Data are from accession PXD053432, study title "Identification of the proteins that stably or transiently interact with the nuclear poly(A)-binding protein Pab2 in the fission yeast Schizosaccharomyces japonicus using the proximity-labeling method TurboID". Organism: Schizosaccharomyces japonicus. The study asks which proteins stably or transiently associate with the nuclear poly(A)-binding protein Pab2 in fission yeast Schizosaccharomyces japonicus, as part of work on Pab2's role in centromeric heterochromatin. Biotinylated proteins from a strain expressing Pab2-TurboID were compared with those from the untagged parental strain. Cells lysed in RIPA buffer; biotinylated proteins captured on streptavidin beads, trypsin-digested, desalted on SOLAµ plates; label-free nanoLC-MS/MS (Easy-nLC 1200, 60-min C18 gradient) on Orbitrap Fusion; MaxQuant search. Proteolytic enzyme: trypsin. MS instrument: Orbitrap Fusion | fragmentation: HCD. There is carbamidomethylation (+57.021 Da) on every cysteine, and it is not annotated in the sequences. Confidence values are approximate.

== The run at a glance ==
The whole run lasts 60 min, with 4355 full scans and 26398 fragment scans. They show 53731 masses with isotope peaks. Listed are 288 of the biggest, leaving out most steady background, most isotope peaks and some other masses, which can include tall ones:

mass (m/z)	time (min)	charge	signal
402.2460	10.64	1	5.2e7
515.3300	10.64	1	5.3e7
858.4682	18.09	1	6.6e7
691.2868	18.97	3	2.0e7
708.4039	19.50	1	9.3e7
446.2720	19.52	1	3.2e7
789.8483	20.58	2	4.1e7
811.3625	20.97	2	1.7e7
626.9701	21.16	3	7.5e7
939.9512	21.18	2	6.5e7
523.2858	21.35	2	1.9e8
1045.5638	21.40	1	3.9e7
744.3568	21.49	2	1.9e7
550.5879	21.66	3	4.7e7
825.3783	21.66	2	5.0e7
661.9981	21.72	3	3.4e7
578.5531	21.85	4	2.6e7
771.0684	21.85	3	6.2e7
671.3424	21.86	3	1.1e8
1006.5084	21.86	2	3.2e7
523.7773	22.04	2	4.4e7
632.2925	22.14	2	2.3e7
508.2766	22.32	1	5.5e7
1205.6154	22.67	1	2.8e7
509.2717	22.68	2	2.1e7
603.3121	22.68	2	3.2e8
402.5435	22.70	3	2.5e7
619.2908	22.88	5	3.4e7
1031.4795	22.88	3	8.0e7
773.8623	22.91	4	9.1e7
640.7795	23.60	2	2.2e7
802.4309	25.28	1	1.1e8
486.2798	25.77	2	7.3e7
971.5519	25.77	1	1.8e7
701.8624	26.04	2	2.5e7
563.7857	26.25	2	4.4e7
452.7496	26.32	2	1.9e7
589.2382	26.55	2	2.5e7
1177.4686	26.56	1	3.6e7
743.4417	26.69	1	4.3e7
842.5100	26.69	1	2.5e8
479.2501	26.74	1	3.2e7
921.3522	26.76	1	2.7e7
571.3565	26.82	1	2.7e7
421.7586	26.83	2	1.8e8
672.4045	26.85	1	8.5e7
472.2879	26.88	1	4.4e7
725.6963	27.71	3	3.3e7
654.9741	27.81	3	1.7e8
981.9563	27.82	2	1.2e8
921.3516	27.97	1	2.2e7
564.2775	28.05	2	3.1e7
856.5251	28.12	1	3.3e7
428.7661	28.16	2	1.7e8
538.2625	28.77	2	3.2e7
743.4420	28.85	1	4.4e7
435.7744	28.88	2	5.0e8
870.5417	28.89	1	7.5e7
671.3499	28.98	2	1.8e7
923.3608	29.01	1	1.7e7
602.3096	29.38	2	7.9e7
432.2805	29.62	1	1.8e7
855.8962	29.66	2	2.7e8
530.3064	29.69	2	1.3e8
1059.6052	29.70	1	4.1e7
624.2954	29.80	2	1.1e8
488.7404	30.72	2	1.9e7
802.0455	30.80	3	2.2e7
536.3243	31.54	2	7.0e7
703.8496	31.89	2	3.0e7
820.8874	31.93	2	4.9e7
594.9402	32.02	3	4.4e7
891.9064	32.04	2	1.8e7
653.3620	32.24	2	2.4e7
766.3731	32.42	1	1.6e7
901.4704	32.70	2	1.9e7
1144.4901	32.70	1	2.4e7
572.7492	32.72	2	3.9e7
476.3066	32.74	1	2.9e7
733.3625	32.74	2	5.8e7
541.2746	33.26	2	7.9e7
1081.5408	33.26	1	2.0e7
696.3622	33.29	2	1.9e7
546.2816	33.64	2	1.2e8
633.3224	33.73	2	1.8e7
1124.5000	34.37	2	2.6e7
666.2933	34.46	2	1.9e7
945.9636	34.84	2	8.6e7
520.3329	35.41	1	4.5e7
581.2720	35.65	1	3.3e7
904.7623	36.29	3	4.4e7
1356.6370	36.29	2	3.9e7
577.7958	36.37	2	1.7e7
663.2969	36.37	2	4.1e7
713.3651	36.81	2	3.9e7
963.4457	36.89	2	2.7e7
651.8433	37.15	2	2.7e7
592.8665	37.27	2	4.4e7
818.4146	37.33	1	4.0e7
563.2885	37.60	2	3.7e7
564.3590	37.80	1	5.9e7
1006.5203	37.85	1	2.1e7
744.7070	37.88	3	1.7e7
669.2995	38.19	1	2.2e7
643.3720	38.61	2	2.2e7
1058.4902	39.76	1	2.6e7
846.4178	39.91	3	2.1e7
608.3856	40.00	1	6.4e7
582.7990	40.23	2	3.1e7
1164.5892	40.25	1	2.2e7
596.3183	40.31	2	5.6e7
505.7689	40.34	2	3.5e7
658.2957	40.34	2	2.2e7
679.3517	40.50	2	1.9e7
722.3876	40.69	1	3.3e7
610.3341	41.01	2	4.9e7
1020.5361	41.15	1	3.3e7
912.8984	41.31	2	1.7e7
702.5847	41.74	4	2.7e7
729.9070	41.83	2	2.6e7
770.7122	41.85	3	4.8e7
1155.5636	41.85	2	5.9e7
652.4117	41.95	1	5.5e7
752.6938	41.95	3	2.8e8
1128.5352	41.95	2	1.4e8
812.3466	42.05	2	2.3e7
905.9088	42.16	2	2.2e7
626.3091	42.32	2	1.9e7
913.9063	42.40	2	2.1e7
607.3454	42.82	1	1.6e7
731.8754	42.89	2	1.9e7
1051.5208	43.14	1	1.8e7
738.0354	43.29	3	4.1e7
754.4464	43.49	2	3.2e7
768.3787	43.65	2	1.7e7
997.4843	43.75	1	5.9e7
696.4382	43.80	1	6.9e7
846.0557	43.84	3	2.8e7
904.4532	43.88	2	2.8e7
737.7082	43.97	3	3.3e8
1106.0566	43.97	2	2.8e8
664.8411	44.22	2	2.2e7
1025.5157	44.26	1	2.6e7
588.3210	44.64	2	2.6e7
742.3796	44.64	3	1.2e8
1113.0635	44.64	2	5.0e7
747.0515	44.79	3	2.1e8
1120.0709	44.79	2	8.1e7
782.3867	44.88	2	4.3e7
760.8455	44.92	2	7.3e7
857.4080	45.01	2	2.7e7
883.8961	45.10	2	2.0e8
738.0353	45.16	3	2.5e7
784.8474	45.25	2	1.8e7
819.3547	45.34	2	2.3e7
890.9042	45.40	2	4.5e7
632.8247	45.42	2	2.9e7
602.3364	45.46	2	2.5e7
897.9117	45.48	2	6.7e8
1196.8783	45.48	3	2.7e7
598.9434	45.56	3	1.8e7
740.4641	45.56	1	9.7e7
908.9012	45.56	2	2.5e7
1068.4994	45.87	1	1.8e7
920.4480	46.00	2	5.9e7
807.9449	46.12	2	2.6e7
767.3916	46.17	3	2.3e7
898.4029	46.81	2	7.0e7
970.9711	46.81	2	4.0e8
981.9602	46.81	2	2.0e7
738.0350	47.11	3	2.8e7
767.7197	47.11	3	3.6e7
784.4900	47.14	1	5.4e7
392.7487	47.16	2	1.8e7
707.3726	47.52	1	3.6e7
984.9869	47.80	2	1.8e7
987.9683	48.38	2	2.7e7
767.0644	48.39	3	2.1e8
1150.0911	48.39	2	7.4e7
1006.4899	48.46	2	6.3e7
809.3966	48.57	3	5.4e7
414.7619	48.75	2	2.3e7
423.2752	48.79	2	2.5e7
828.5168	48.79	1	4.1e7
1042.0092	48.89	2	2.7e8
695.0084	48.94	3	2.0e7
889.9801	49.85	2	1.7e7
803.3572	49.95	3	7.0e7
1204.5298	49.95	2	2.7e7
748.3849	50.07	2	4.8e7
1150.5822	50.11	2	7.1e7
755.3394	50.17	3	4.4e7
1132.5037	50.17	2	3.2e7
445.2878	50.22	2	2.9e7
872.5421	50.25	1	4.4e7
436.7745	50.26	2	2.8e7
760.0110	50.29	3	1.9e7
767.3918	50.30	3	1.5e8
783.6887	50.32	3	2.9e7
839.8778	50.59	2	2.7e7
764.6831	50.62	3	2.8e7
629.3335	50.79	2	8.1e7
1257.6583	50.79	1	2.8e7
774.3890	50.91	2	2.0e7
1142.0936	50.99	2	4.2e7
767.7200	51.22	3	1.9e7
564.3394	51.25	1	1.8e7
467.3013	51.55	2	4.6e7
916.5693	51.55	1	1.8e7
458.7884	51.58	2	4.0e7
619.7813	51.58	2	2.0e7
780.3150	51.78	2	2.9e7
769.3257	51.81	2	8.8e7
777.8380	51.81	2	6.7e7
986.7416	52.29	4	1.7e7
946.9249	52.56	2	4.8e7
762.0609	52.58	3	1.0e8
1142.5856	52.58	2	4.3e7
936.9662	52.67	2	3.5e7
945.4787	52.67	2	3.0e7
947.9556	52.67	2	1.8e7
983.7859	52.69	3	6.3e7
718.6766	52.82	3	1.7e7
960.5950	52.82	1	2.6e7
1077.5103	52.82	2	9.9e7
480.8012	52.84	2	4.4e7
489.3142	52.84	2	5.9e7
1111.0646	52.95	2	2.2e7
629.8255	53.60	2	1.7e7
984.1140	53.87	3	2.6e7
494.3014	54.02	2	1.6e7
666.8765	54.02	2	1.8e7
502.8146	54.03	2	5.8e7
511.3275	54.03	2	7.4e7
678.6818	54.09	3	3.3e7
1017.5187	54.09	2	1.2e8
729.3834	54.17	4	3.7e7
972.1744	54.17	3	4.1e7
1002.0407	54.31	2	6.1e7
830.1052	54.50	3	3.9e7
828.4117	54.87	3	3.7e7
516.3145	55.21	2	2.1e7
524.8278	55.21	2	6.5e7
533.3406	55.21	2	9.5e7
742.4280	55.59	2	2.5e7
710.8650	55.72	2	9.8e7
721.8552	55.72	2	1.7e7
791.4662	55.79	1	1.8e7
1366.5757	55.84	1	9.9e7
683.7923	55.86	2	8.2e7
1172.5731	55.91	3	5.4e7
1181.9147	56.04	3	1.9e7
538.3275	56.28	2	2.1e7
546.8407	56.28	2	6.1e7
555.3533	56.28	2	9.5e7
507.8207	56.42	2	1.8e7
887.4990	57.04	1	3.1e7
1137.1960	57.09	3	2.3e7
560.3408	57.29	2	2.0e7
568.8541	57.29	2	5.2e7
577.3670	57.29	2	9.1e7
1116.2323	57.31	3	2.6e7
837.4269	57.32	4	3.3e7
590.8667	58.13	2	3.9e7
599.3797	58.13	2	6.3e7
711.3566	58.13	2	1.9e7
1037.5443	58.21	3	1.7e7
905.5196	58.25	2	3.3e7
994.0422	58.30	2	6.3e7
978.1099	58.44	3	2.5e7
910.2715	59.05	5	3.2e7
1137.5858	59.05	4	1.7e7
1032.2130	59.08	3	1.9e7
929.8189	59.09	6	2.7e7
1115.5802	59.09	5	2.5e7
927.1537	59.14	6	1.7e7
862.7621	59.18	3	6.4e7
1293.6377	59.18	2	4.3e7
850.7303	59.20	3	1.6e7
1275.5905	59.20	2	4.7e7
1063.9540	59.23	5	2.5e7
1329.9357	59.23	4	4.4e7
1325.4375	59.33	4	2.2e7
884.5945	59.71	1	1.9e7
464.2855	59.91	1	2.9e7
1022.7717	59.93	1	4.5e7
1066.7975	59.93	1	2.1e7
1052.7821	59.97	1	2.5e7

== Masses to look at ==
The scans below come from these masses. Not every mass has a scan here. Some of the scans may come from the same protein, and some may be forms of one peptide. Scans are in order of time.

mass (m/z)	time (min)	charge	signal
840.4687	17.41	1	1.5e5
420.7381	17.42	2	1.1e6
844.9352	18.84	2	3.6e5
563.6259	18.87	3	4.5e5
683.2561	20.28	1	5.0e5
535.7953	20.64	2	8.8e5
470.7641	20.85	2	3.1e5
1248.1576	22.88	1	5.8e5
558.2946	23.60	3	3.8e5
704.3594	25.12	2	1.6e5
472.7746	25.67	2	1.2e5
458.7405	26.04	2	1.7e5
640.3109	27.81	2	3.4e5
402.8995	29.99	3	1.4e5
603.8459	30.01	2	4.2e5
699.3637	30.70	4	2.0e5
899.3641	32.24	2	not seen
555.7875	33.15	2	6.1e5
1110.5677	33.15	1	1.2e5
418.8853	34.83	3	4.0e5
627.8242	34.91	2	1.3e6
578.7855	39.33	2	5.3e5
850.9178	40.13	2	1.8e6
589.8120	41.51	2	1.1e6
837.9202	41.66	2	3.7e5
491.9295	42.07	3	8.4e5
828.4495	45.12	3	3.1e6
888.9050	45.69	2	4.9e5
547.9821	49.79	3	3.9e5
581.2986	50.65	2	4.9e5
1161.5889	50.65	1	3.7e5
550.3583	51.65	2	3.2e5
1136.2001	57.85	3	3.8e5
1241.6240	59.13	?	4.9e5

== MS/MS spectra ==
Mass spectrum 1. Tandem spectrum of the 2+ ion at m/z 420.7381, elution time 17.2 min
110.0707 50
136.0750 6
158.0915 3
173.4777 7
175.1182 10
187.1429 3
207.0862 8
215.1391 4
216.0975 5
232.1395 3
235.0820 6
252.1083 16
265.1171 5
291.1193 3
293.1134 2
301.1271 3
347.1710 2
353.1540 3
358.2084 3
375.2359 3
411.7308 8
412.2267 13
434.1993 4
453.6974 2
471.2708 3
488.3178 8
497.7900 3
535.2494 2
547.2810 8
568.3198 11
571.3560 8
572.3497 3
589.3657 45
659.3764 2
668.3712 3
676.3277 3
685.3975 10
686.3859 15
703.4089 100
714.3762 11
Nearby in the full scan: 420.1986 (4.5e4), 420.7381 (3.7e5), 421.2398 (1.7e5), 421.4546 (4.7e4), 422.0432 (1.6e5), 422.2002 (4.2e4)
Candidate: HNTLSLR
Certainty: almost certain
Assigned peaks: imm(H) 110.0707, y1-NH3 158.0915, y1 175.1182, internal-TL-CO 187.1429, internal-TL 215.1391, internal-NT 216.0975, b2-NH3 235.0820, b2 252.1083, b3 353.1540, y3-NH3 358.2084, y3 375.2359, prec-H2O++ 411.7308, prec-NH3++ 412.2267, y4 488.3178, y5-H2O 571.3560, y5 589.3657, y6-H2O 685.3975, y6-NH3 686.3859, y6 703.4089

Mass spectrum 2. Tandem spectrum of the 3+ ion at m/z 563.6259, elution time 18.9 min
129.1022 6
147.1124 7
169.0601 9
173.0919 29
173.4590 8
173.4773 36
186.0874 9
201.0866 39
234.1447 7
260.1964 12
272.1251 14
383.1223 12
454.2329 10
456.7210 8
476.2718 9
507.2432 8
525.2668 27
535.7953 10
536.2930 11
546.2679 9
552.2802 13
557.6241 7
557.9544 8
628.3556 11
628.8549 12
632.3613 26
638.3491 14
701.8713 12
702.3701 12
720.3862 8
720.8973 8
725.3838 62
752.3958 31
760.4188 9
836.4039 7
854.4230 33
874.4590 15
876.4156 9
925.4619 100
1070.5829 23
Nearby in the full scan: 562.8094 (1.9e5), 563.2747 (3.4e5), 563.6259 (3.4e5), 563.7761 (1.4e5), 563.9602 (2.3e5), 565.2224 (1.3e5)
Candidate: GQTM(ox)GKPVNQGVSELK
Certainty: almost certain
Assigned peaks: y1-H2O 129.1022, y1 147.1124, b2-NH3 169.0601, b2 186.0874, y2 260.1964, y4 476.2718, y10++ 535.7953, y10++ 13C 536.2930, prec-H2O+++ 557.6241, prec-NH3+++ 557.9544, y12++ 628.3556, y12++ 13C 628.8549, y6 632.3613, y13++ 701.8713, y13++ 13C 702.3701, y14++ 752.3958, y7 760.4188, y8 874.4590, y10 1070.5829
Probably co-isolated: AEAESLYQSK [z=2] - b2 201.0866, y2 234.1447, b3 272.1251, y4 525.2668, y5 638.3491, y6 725.3838, y7 854.4230, y8 925.4619

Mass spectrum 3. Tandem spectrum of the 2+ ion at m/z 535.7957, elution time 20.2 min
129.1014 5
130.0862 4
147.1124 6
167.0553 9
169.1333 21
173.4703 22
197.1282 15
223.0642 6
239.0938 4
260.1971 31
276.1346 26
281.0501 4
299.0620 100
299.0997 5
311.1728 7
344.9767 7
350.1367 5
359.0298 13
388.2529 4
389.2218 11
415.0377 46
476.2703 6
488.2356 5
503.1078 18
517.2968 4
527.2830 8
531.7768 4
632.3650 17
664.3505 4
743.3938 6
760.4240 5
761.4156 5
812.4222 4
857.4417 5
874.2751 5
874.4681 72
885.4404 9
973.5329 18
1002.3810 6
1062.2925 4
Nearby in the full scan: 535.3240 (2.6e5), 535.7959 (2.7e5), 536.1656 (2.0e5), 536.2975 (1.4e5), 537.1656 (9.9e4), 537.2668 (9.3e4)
Against scan 2, this peptide measures about 618.28 Da lighter. Shared peaks include scan 2's y1, y2, y4, y6, y7 and y8.
Candidate: PVNQGVSELK
Certainty: almost certain
Assigned peaks: y1-H2O 129.1014, y1-NH3 130.0862, y1 147.1124, a2 169.1333, b2 197.1282, y2 260.1971, b3 311.1728, y4 476.2703, prec-NH3++ 527.2830, y6 632.3650, b7-H2O 664.3505, y7-NH3 743.3938, y7 760.4240, y8-NH3 857.4417, y8 874.4681, y9 973.5329

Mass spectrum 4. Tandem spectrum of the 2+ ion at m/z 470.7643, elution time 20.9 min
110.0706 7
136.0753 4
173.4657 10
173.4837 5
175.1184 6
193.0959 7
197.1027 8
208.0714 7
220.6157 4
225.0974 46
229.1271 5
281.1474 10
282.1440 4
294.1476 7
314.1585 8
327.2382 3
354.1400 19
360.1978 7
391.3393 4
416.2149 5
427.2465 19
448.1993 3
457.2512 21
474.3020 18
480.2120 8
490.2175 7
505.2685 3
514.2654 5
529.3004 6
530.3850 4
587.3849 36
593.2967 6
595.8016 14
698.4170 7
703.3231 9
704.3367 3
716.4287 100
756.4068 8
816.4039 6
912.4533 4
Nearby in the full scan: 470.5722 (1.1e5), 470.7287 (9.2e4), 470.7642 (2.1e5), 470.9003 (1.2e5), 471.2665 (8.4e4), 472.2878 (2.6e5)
Candidate: SHELSVIR
Certainty: almost certain
Assigned peaks: imm(H) 110.0706, y1 175.1184, a2 197.1027, b2 225.0974, b3 354.1400, y7++ 427.2465, y4 474.3020, y5 587.3849, y6-H2O 698.4170, y6 716.4287
Probably co-isolated: THHNVGGLLADM(ox)K [z=3] - y2 294.1476, y4 480.2120, b4 490.2175, y5 593.2967, b7 703.3231, b8 816.4039

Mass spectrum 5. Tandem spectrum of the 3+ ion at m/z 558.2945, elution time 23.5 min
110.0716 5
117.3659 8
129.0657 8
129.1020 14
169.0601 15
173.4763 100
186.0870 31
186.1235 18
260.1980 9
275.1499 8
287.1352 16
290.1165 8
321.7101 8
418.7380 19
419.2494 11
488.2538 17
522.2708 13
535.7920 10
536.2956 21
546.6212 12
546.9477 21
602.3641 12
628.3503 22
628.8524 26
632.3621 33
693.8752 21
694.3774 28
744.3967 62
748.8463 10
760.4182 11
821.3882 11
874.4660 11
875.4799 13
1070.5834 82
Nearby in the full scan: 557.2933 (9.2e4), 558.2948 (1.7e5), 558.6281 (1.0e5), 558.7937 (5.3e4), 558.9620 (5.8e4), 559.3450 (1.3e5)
Compared with scan 2, this peptide measures about 15.99 Da lighter. Shared peaks include that scan's b2, y2, y6, y7, y8, y10, y10++ and y12++. Moved by the same mass, divided by the ion's charge: scan 2's y13++ to 693.8752, y14++ to 744.3967.
Candidate: GQTMGKPVNQGVSELK
Certainty: almost certain
Assigned peaks: y1-H2O 129.1020, b2-NH3 169.0601, b2 186.0870, internal-GK 186.1235, y2 260.1980, b3 287.1352, internal-TMG 290.1165, y10++ 535.7920, y12++ 628.3503, y12++ 13C 628.8524, y6 632.3621, y13++ 693.8752, y13++ 13C 694.3774, y14++ 744.3967, y7 760.4182, y8 874.4660, y10 1070.5834

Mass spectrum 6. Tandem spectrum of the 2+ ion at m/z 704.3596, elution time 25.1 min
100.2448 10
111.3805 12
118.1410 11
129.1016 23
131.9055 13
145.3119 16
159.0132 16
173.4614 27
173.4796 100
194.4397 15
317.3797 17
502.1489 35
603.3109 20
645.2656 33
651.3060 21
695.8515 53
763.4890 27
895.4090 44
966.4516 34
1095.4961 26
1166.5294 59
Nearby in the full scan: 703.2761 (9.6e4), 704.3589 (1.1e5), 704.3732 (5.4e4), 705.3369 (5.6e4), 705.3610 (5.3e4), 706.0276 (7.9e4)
Candidate: KLAEAYEGEEIR
Certainty: highly likely
Assigned peaks: y5 603.3109, prec-NH3++ 695.8515, y7 895.4090, y8 966.4516, y9 1095.4961, y10 1166.5294

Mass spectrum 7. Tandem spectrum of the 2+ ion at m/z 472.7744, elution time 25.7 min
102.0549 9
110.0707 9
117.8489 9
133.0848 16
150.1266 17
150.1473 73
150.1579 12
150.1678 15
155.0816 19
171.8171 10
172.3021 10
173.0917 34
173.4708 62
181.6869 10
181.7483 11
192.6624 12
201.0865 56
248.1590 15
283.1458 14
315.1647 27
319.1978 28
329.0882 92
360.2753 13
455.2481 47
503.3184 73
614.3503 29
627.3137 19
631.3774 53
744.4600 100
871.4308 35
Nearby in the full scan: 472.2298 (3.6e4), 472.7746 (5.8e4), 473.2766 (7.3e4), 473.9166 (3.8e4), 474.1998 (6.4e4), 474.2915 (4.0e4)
Candidate: AELQALATK
Certainty: almost certain
Assigned peaks: imm(E) 102.0549, a2 173.0917, b2 201.0865, y2 248.1590, y3 319.1978, y5 503.3184, y6-NH3 614.3503, y6 631.3774, y7 744.4600

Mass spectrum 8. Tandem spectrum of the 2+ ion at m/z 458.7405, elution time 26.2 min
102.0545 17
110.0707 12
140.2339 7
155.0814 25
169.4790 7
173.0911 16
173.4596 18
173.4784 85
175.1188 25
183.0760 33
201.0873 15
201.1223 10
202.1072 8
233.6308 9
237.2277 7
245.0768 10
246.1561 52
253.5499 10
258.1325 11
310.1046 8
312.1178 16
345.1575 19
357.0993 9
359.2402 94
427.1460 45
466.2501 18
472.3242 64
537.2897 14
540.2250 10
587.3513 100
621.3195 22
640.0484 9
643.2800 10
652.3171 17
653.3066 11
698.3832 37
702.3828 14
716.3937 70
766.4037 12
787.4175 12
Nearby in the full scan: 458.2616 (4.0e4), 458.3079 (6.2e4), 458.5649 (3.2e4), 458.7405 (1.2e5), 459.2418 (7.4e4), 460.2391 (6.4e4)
Candidate: EAEDLLAR
Certainty: almost certain
Assigned peaks: a1 102.0545, a2 173.0911, y1 175.1188, b2-H2O 183.0760, b2 201.0873, internal-ED 245.0768, y2 246.1561, b3-H2O 312.1178, y3 359.2402, b4-H2O 427.1460, y4 472.3242, b5-H2O 540.2250, y5 587.3513, y6-H2O 698.3832, y6 716.3937

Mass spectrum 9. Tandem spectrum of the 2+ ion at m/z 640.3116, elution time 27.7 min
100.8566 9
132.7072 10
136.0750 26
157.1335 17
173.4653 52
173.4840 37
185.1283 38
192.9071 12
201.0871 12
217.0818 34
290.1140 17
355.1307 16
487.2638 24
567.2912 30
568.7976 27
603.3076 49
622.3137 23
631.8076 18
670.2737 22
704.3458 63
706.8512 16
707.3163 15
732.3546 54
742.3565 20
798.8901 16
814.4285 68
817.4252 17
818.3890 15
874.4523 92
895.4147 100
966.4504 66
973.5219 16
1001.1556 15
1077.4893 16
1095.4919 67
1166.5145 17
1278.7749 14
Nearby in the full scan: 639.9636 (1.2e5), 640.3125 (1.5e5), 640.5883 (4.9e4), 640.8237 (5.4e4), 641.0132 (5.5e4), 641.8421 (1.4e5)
Relative to scan 6, this peptide measures about 128.10 Da lighter. The peaks in common include scan 6's y5, y7, y8 and y9.
Candidate: LAEAYEGEEIR
Certainty: almost certain
Assigned peaks: imm(Y) 136.0750, a2 157.1335, b2 185.1283, internal-AE 201.0871, y5 603.3076, y6 732.3546, y7 895.4147, y8 966.4504, y9-H2O 1077.4893, y9 1095.4919
Probably co-isolated: GSYVGIHSTGFR [z=2] - y5 567.2912, y6 704.3458, y7 817.4252, y8 874.4523, y9 973.5219

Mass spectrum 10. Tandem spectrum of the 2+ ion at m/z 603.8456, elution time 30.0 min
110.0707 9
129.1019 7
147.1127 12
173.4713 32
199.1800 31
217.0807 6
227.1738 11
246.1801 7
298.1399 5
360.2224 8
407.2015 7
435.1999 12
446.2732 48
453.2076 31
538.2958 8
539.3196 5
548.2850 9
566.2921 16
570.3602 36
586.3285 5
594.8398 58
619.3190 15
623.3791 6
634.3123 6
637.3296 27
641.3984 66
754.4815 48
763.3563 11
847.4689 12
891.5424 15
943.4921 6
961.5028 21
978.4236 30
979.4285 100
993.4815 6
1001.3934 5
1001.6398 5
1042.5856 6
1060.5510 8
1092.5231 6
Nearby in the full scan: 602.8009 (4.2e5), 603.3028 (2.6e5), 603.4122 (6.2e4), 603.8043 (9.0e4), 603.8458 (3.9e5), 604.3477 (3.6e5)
Candidate: ESVHIAPINVK
Certainty: almost certain
Assigned peaks: imm(H) 110.0707, y1-H2O 129.1019, y1 147.1127, b2 217.0807, y2 246.1801, b3-H2O 298.1399, y3 360.2224, b4-H2O 435.1999, y8++ 446.2732, b4 453.2076, a5 538.2958, y10++ 539.3196, b5-H2O 548.2850, b5 566.2921, y5 570.3602, prec-H2O++ 594.8398, b6-H2O 619.3190, b6 637.3296, y6 641.3984, y7 754.4815, b8 847.4689, y8 891.5424, b9-H2O 943.4921, b9 961.5028

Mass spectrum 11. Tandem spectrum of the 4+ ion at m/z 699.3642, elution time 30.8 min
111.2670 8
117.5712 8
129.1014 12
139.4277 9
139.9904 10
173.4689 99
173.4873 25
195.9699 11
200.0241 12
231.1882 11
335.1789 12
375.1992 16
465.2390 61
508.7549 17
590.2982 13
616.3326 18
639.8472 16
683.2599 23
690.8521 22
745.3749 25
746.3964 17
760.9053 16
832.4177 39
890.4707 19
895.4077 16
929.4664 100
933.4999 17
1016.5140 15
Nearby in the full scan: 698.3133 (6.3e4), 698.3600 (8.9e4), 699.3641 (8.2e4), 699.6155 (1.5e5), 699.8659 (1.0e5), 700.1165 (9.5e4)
Candidate: KIPEHIQKPDYAVTGTSPSEQLEAR
Certainty: highly likely
Assigned peaks: y3 375.1992, y8++ 465.2390, y9++ 508.7549, y5 616.3326, y6 745.3749, y7 832.4177, y8 929.4664, b17++ 933.4999, y9 1016.5140

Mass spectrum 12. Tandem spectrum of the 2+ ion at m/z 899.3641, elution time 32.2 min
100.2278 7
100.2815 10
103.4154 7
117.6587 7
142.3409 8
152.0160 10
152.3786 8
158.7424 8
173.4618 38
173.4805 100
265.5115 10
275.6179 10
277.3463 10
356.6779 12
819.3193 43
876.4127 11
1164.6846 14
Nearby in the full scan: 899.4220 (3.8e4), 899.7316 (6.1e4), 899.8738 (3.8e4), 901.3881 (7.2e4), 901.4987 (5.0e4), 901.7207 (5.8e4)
Candidate: no reliable match

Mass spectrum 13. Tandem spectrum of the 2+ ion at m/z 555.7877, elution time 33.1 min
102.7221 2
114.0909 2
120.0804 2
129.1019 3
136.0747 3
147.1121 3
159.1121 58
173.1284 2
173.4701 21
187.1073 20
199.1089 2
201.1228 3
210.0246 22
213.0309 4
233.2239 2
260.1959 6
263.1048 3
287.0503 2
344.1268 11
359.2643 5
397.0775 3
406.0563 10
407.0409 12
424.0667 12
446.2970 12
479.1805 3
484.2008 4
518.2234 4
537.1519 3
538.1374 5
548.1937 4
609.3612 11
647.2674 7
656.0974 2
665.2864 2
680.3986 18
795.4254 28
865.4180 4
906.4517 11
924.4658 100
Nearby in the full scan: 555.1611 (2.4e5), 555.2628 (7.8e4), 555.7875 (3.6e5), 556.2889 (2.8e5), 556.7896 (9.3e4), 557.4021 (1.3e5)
Candidate: SVEDAYSVIK
Certainty: almost certain
Assigned peaks: y1-H2O 129.1019, imm(Y) 136.0747, y1 147.1121, a2 159.1121, b2 187.1073, y2 260.1959, y3 359.2643, y4 446.2970, internal-EDAY 479.1805, b5-H2O 484.2008, y5 609.3612, b6-H2O 647.2674, b6 665.2864, y6 680.3986, y7 795.4254, y8-H2O 906.4517, y8 924.4658

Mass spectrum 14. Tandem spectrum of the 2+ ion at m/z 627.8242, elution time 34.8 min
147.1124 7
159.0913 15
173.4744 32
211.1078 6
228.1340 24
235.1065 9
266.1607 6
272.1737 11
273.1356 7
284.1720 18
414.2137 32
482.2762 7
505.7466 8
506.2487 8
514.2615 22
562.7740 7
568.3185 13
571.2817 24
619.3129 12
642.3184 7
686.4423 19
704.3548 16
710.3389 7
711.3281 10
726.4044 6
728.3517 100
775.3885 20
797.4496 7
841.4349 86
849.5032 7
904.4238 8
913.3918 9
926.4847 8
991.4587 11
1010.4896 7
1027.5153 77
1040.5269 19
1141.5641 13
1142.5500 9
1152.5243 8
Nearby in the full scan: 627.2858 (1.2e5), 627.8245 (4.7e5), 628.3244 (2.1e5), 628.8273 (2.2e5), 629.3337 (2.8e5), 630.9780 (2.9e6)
Candidate: INWICNAVHK
Certainty: almost certain
Assigned peaks: y1 147.1124, imm(W) 159.0913, b2-NH3 211.1078, b2 228.1340, y2-H2O 266.1607, y2 284.1720, b3 414.2137, y8-NH3++ 505.7466, y8-NH3++ 13C 506.2487, y8++ 514.2615, y9-NH3++ 562.7740, y5 568.3185, y9++ 571.2817, prec-NH3++ 619.3129, y6-NH3 711.3281, y6 728.3517, y7 841.4349, y8-NH3 1010.4896, y8 1027.5153, y9 1141.5641

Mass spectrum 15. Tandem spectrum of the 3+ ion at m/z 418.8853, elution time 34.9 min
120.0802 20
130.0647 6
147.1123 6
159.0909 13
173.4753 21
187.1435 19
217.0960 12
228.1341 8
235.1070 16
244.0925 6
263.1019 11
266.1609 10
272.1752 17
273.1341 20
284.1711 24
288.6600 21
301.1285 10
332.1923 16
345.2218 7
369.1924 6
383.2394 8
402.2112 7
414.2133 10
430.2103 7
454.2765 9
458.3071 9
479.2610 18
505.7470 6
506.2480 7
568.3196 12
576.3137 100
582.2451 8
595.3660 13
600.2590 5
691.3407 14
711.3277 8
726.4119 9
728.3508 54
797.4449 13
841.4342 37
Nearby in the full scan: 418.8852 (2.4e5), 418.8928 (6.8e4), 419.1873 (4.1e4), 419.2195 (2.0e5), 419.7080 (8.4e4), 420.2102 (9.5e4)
The same neutral mass as scan 14, at another charge and at about the same time. Recurring here: scan 14's b2, b3, y1, y2, y5, y6 and y7.
Candidate: INWICNAVHK
Certainty: almost certain
Assigned peaks: y1 147.1123, imm(W) 159.0909, b2 228.1341, y2-H2O 266.1609, y2 284.1711, y3 383.2394, b3 414.2133, y4 454.2765, y8-NH3++ 505.7470, y8-NH3++ 13C 506.2480, y5 568.3196, y6-NH3 711.3277, y6 728.3508, y7 841.4342

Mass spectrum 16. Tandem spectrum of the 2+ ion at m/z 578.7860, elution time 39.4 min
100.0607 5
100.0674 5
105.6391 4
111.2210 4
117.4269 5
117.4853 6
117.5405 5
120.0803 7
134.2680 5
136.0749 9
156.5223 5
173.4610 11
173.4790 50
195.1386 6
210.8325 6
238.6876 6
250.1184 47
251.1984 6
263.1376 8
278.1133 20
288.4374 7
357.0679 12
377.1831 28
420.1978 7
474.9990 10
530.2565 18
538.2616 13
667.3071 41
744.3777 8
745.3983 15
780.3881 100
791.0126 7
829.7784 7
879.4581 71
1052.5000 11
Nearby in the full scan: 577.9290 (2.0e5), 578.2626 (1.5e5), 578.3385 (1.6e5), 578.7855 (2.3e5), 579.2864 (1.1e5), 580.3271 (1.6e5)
Candidate: NYVIESFER
Certainty: almost certain
Assigned peaks: imm(F) 120.0803, imm(Y) 136.0749, a2 250.1184, internal-YV 263.1376, b2 278.1133, b3 377.1831, y4 538.2616, y5 667.3071, y6 780.3881, y7 879.4581

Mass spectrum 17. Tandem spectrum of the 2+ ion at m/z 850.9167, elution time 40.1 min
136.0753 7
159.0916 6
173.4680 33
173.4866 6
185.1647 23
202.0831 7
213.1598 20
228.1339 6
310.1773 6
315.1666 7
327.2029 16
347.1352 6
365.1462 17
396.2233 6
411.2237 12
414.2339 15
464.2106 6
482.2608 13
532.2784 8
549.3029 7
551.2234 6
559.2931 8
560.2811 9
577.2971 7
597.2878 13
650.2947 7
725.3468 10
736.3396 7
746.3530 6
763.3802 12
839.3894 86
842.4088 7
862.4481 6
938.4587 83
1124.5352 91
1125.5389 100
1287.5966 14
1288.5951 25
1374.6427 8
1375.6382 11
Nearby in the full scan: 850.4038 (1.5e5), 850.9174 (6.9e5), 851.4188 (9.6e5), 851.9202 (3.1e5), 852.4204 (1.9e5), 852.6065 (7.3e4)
Candidate: VLNSYWVNQDATYK
Certainty: almost certain
Assigned peaks: imm(Y) 136.0753, imm(W) 159.0916, a2 185.1647, internal-NS 202.0831, b2 213.1598, internal-LN 228.1339, y2 310.1773, internal-LNS 315.1666, b3 327.2029, internal-NSY-H2O 347.1352, internal-NSY 365.1462, b4-H2O 396.2233, y3 411.2237, b4 414.2339, y4 482.2608, a5 549.3029, internal-NSYW 551.2234, b5-H2O 559.2931, b5 577.2971, y5 597.2878, y6 725.3468, b6-NH3 746.3530, b6 763.3802, y7 839.3894, prec-NH3++ 842.4088, b7 862.4481, y8 938.4587, y9 1124.5352, y9 13C 1125.5389, y10 1287.5966, y11 1374.6427, y11 13C 1375.6382

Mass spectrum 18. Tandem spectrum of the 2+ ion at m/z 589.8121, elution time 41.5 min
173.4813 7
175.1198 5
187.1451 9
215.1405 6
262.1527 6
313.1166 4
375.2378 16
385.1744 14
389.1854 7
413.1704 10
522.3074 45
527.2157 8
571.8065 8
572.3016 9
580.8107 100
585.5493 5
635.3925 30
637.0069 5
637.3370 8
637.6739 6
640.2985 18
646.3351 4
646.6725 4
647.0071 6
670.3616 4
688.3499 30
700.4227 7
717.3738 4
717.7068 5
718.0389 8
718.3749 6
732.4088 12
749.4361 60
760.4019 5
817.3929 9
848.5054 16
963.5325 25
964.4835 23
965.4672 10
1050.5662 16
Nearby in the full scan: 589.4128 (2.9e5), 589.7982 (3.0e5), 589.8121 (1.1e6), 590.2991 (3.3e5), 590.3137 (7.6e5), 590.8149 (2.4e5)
Candidate: QSDVNLFLSR
Certainty: almost certain
Assigned peaks: y1 175.1198, y2 262.1527, b3-H2O 313.1166, y3 375.2378, b4-NH3 413.1704, y4 522.3074, b5-NH3 527.2157, prec-H2O++ 580.8107, y5 635.3925, b6-NH3 640.2985, y6-NH3 732.4088, y6 749.4361, y7 848.5054, y8 963.5325, y9 1050.5662

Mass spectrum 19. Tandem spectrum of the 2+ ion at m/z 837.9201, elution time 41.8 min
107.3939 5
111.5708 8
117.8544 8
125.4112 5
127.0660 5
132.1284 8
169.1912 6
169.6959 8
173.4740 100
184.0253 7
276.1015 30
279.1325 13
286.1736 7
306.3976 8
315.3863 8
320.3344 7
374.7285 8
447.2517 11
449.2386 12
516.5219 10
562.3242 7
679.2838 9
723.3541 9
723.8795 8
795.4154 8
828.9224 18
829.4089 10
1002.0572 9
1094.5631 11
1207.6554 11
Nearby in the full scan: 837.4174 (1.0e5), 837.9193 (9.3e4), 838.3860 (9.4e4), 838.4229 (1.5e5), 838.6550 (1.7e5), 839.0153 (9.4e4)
Candidate: DNHTIGELGSEYVLK
Certainty: about even
Assigned peaks: y7 795.4154, prec-H2O++ 828.9224, prec-NH3++ 829.4089, y10 1094.5631, y11 1207.6554

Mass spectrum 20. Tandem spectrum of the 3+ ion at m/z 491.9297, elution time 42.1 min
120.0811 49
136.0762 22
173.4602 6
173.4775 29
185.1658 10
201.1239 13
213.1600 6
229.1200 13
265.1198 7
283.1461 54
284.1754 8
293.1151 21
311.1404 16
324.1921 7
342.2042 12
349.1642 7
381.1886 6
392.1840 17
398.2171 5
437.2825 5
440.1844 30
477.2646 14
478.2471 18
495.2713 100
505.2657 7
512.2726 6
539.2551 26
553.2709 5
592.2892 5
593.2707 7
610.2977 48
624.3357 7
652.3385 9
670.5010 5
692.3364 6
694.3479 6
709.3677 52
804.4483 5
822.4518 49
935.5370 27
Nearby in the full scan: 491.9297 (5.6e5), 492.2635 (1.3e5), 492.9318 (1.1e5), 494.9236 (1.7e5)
Candidate: FYEVILVDPNHK
Certainty: almost certain
Assigned peaks: imm(F) 120.0811, imm(Y) 136.0762, internal-VI-CO 185.1658, internal-EV-CO 201.1239, internal-VI 213.1600, internal-EV 229.1200, internal-YE-CO 265.1198, a2 283.1461, y2 284.1754, internal-YE 293.1151, b2 311.1404, internal-EVI-H2O 324.1921, internal-EVI 342.2042, internal-PNH 349.1642, y3-NH3 381.1886, internal-YEV 392.1840, y3 398.2171, b3 440.1844, y4-NH3 478.2471, y4 495.2713, internal-YEVI 505.2657, b4 539.2551, y5-H2O 592.2892, y5-NH3 593.2707, y5 610.2977, b5 652.3385, y6-NH3 692.3364, y6 709.3677, y7-H2O 804.4483, y7 822.4518, y8 935.5370

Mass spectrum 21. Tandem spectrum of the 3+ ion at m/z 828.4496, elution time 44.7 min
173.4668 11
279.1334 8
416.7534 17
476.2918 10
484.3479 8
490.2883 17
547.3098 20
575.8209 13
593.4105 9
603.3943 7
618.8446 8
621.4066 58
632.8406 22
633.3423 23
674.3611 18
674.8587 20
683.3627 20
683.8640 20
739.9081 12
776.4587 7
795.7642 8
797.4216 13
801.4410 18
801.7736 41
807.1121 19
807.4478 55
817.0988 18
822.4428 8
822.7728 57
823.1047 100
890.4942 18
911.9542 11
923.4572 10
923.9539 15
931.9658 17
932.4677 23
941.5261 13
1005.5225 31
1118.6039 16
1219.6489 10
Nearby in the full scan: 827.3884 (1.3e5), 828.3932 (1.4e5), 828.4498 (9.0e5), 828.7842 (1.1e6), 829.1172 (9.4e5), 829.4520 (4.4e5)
Candidate: unidentified

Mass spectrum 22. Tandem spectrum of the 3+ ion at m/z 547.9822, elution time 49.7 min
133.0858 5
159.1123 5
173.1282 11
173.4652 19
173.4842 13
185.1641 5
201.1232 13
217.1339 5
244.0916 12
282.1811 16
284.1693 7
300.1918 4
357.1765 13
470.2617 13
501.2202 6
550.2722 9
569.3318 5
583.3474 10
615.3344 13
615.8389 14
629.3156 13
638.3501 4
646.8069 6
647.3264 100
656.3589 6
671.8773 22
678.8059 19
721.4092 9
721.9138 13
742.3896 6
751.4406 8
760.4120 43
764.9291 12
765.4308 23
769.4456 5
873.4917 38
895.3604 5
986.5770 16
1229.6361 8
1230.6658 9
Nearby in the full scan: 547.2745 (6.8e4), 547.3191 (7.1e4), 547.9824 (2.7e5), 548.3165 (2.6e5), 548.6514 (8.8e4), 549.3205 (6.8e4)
Candidate: LSVLDQLLLPHEHK
Certainty: almost certain
Assigned peaks: a2 173.1282, b2 201.1232, internal-DQ 244.0916, b3-H2O 282.1811, y2 284.1693, b3 300.1918, internal-LDQ 357.1765, internal-LDQL 470.2617, internal-PHEH 501.2202, y4 550.2722, y10++ 615.3344, y10++ 13C 615.8389, y5-H2O 629.3156, b6-H2O 638.3501, y5 647.3264, b6 656.3589, y11++ 671.8773, y12++ 721.4092, y12++ 13C 721.9138, b7-H2O 751.4406, y6 760.4120, y13++ 764.9291, b7 769.4456, y7 873.4917, y8 986.5770

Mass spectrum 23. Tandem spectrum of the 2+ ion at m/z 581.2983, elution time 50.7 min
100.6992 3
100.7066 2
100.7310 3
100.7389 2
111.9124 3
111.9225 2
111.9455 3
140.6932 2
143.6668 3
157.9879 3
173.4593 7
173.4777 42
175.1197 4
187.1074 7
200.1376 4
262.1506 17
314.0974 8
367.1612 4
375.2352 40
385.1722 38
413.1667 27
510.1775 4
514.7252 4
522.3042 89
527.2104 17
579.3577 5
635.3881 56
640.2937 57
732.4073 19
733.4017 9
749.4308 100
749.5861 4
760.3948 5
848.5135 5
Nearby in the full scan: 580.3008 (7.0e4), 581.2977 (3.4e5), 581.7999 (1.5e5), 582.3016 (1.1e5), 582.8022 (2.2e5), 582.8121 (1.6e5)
Against scan 18, the neutral mass is about 17.03 Da lighter. Shared peaks include scan 18's y1, y2, y3, y4, y5 and y6.
Candidate: (pyro)-QSDVNLFLSR
Certainty: almost certain
Assigned peaks: y1 175.1197, y2 262.1506, b3 314.0974, y3 375.2352, a4 385.1722, b4 413.1667, y4 522.3042, b5 527.2104, y5 635.3881, b6 640.2937, y6-NH3 732.4073, y6 749.4308

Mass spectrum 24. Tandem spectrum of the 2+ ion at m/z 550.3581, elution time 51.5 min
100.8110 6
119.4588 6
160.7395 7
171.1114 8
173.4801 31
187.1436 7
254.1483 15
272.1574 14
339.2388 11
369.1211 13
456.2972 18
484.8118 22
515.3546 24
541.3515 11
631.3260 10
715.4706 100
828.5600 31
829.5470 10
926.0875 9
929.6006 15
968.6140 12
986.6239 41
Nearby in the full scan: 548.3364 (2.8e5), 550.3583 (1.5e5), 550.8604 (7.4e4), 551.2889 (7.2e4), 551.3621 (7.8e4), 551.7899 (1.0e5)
Candidate: IGTLSLAILAK
Certainty: almost certain
Assigned peaks: b2 171.1114, b3-H2O 254.1483, b3 272.1574, y9-H2O++ 456.2972, y10-H2O++ 484.8118, y5 515.3546, prec-H2O++ 541.3515, y7 715.4706, y8 828.5600, y9 929.6006, y10-H2O 968.6140, y10 986.6239

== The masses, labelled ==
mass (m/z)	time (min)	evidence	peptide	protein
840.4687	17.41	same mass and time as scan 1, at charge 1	HNTLSLR	rpl15a
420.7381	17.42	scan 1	HNTLSLR	rpl15a
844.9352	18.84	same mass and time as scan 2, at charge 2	GQTM(ox)GKPVNQGVSELK	rpl15a
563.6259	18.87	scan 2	GQTM(ox)GKPVNQGVSELK	rpl15a
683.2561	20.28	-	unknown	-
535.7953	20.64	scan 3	PVNQGVSELK	rpl15a
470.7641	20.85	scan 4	SHELSVIR	fma1
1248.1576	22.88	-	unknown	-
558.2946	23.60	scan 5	GQTMGKPVNQGVSELK	rpl15a
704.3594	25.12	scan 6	KLAEAYEGEEIR	mri1
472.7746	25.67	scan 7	AELQALATK	arg4
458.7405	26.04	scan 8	EAEDLLAR	mri1
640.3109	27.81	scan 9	LAEAYEGEEIR	mri1
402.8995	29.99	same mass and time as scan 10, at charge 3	ESVHIAPINVK	mri1
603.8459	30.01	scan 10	ESVHIAPINVK	mri1
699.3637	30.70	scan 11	KIPEHIQKPDYAVTGTSPSEQLEAR	fma1
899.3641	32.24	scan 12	unknown	-
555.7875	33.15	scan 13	SVEDAYSVIK	mri1
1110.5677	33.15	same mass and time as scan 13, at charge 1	SVEDAYSVIK	mri1
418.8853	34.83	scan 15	INWICNAVHK	rpl15a
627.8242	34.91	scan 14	INWICNAVHK	rpl15a
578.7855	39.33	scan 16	NYVIESFER	mri1
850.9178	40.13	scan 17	VLNSYWVNQDATYK	rpl15a
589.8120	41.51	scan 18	QSDVNLFLSR	rpl15a
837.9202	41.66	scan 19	DNHTIGELGSEYVLK (uncertain)	mri1, if the peptide is right
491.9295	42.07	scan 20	FYEVILVDPNHK	rpl15a
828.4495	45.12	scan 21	unknown	-
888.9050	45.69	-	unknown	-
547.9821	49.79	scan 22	LSVLDQLLLPHEHK	mri1
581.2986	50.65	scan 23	(pyro)-QSDVNLFLSR	rpl15a
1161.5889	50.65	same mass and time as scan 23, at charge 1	(pyro)-QSDVNLFLSR	rpl15a
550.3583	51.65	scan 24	IGTLSLAILAK	mri1
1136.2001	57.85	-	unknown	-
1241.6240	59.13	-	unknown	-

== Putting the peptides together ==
- Scans 1, 2, 3, 5, 14, 15, 17, 18, 20 and 23: 7 peptides of Ribosomal protein L15 (rpl15a, B6K5E4). These scans cover residues 15-24, 78-93, 115-140, 148-157 and 192-198 of its 201 residues.
- Scans 4 and 11: 2 peptides of Methionine aminopeptidase (fma1, B6JZJ3). These scans cover residues 97-121 and 285-292 of its 389 residues.
- Scans 6, 8, 9, 10, 13, 16, 22 and 24: 8 peptides of Methylthioribose-1-phosphate isomerase (mri1, B6K4Q2). These scans cover residues 13-26, 32-41, 73-81, 101-112, 118-125, 246-256 and 311-321 of its 356 residues. Scan 19 may belong here too.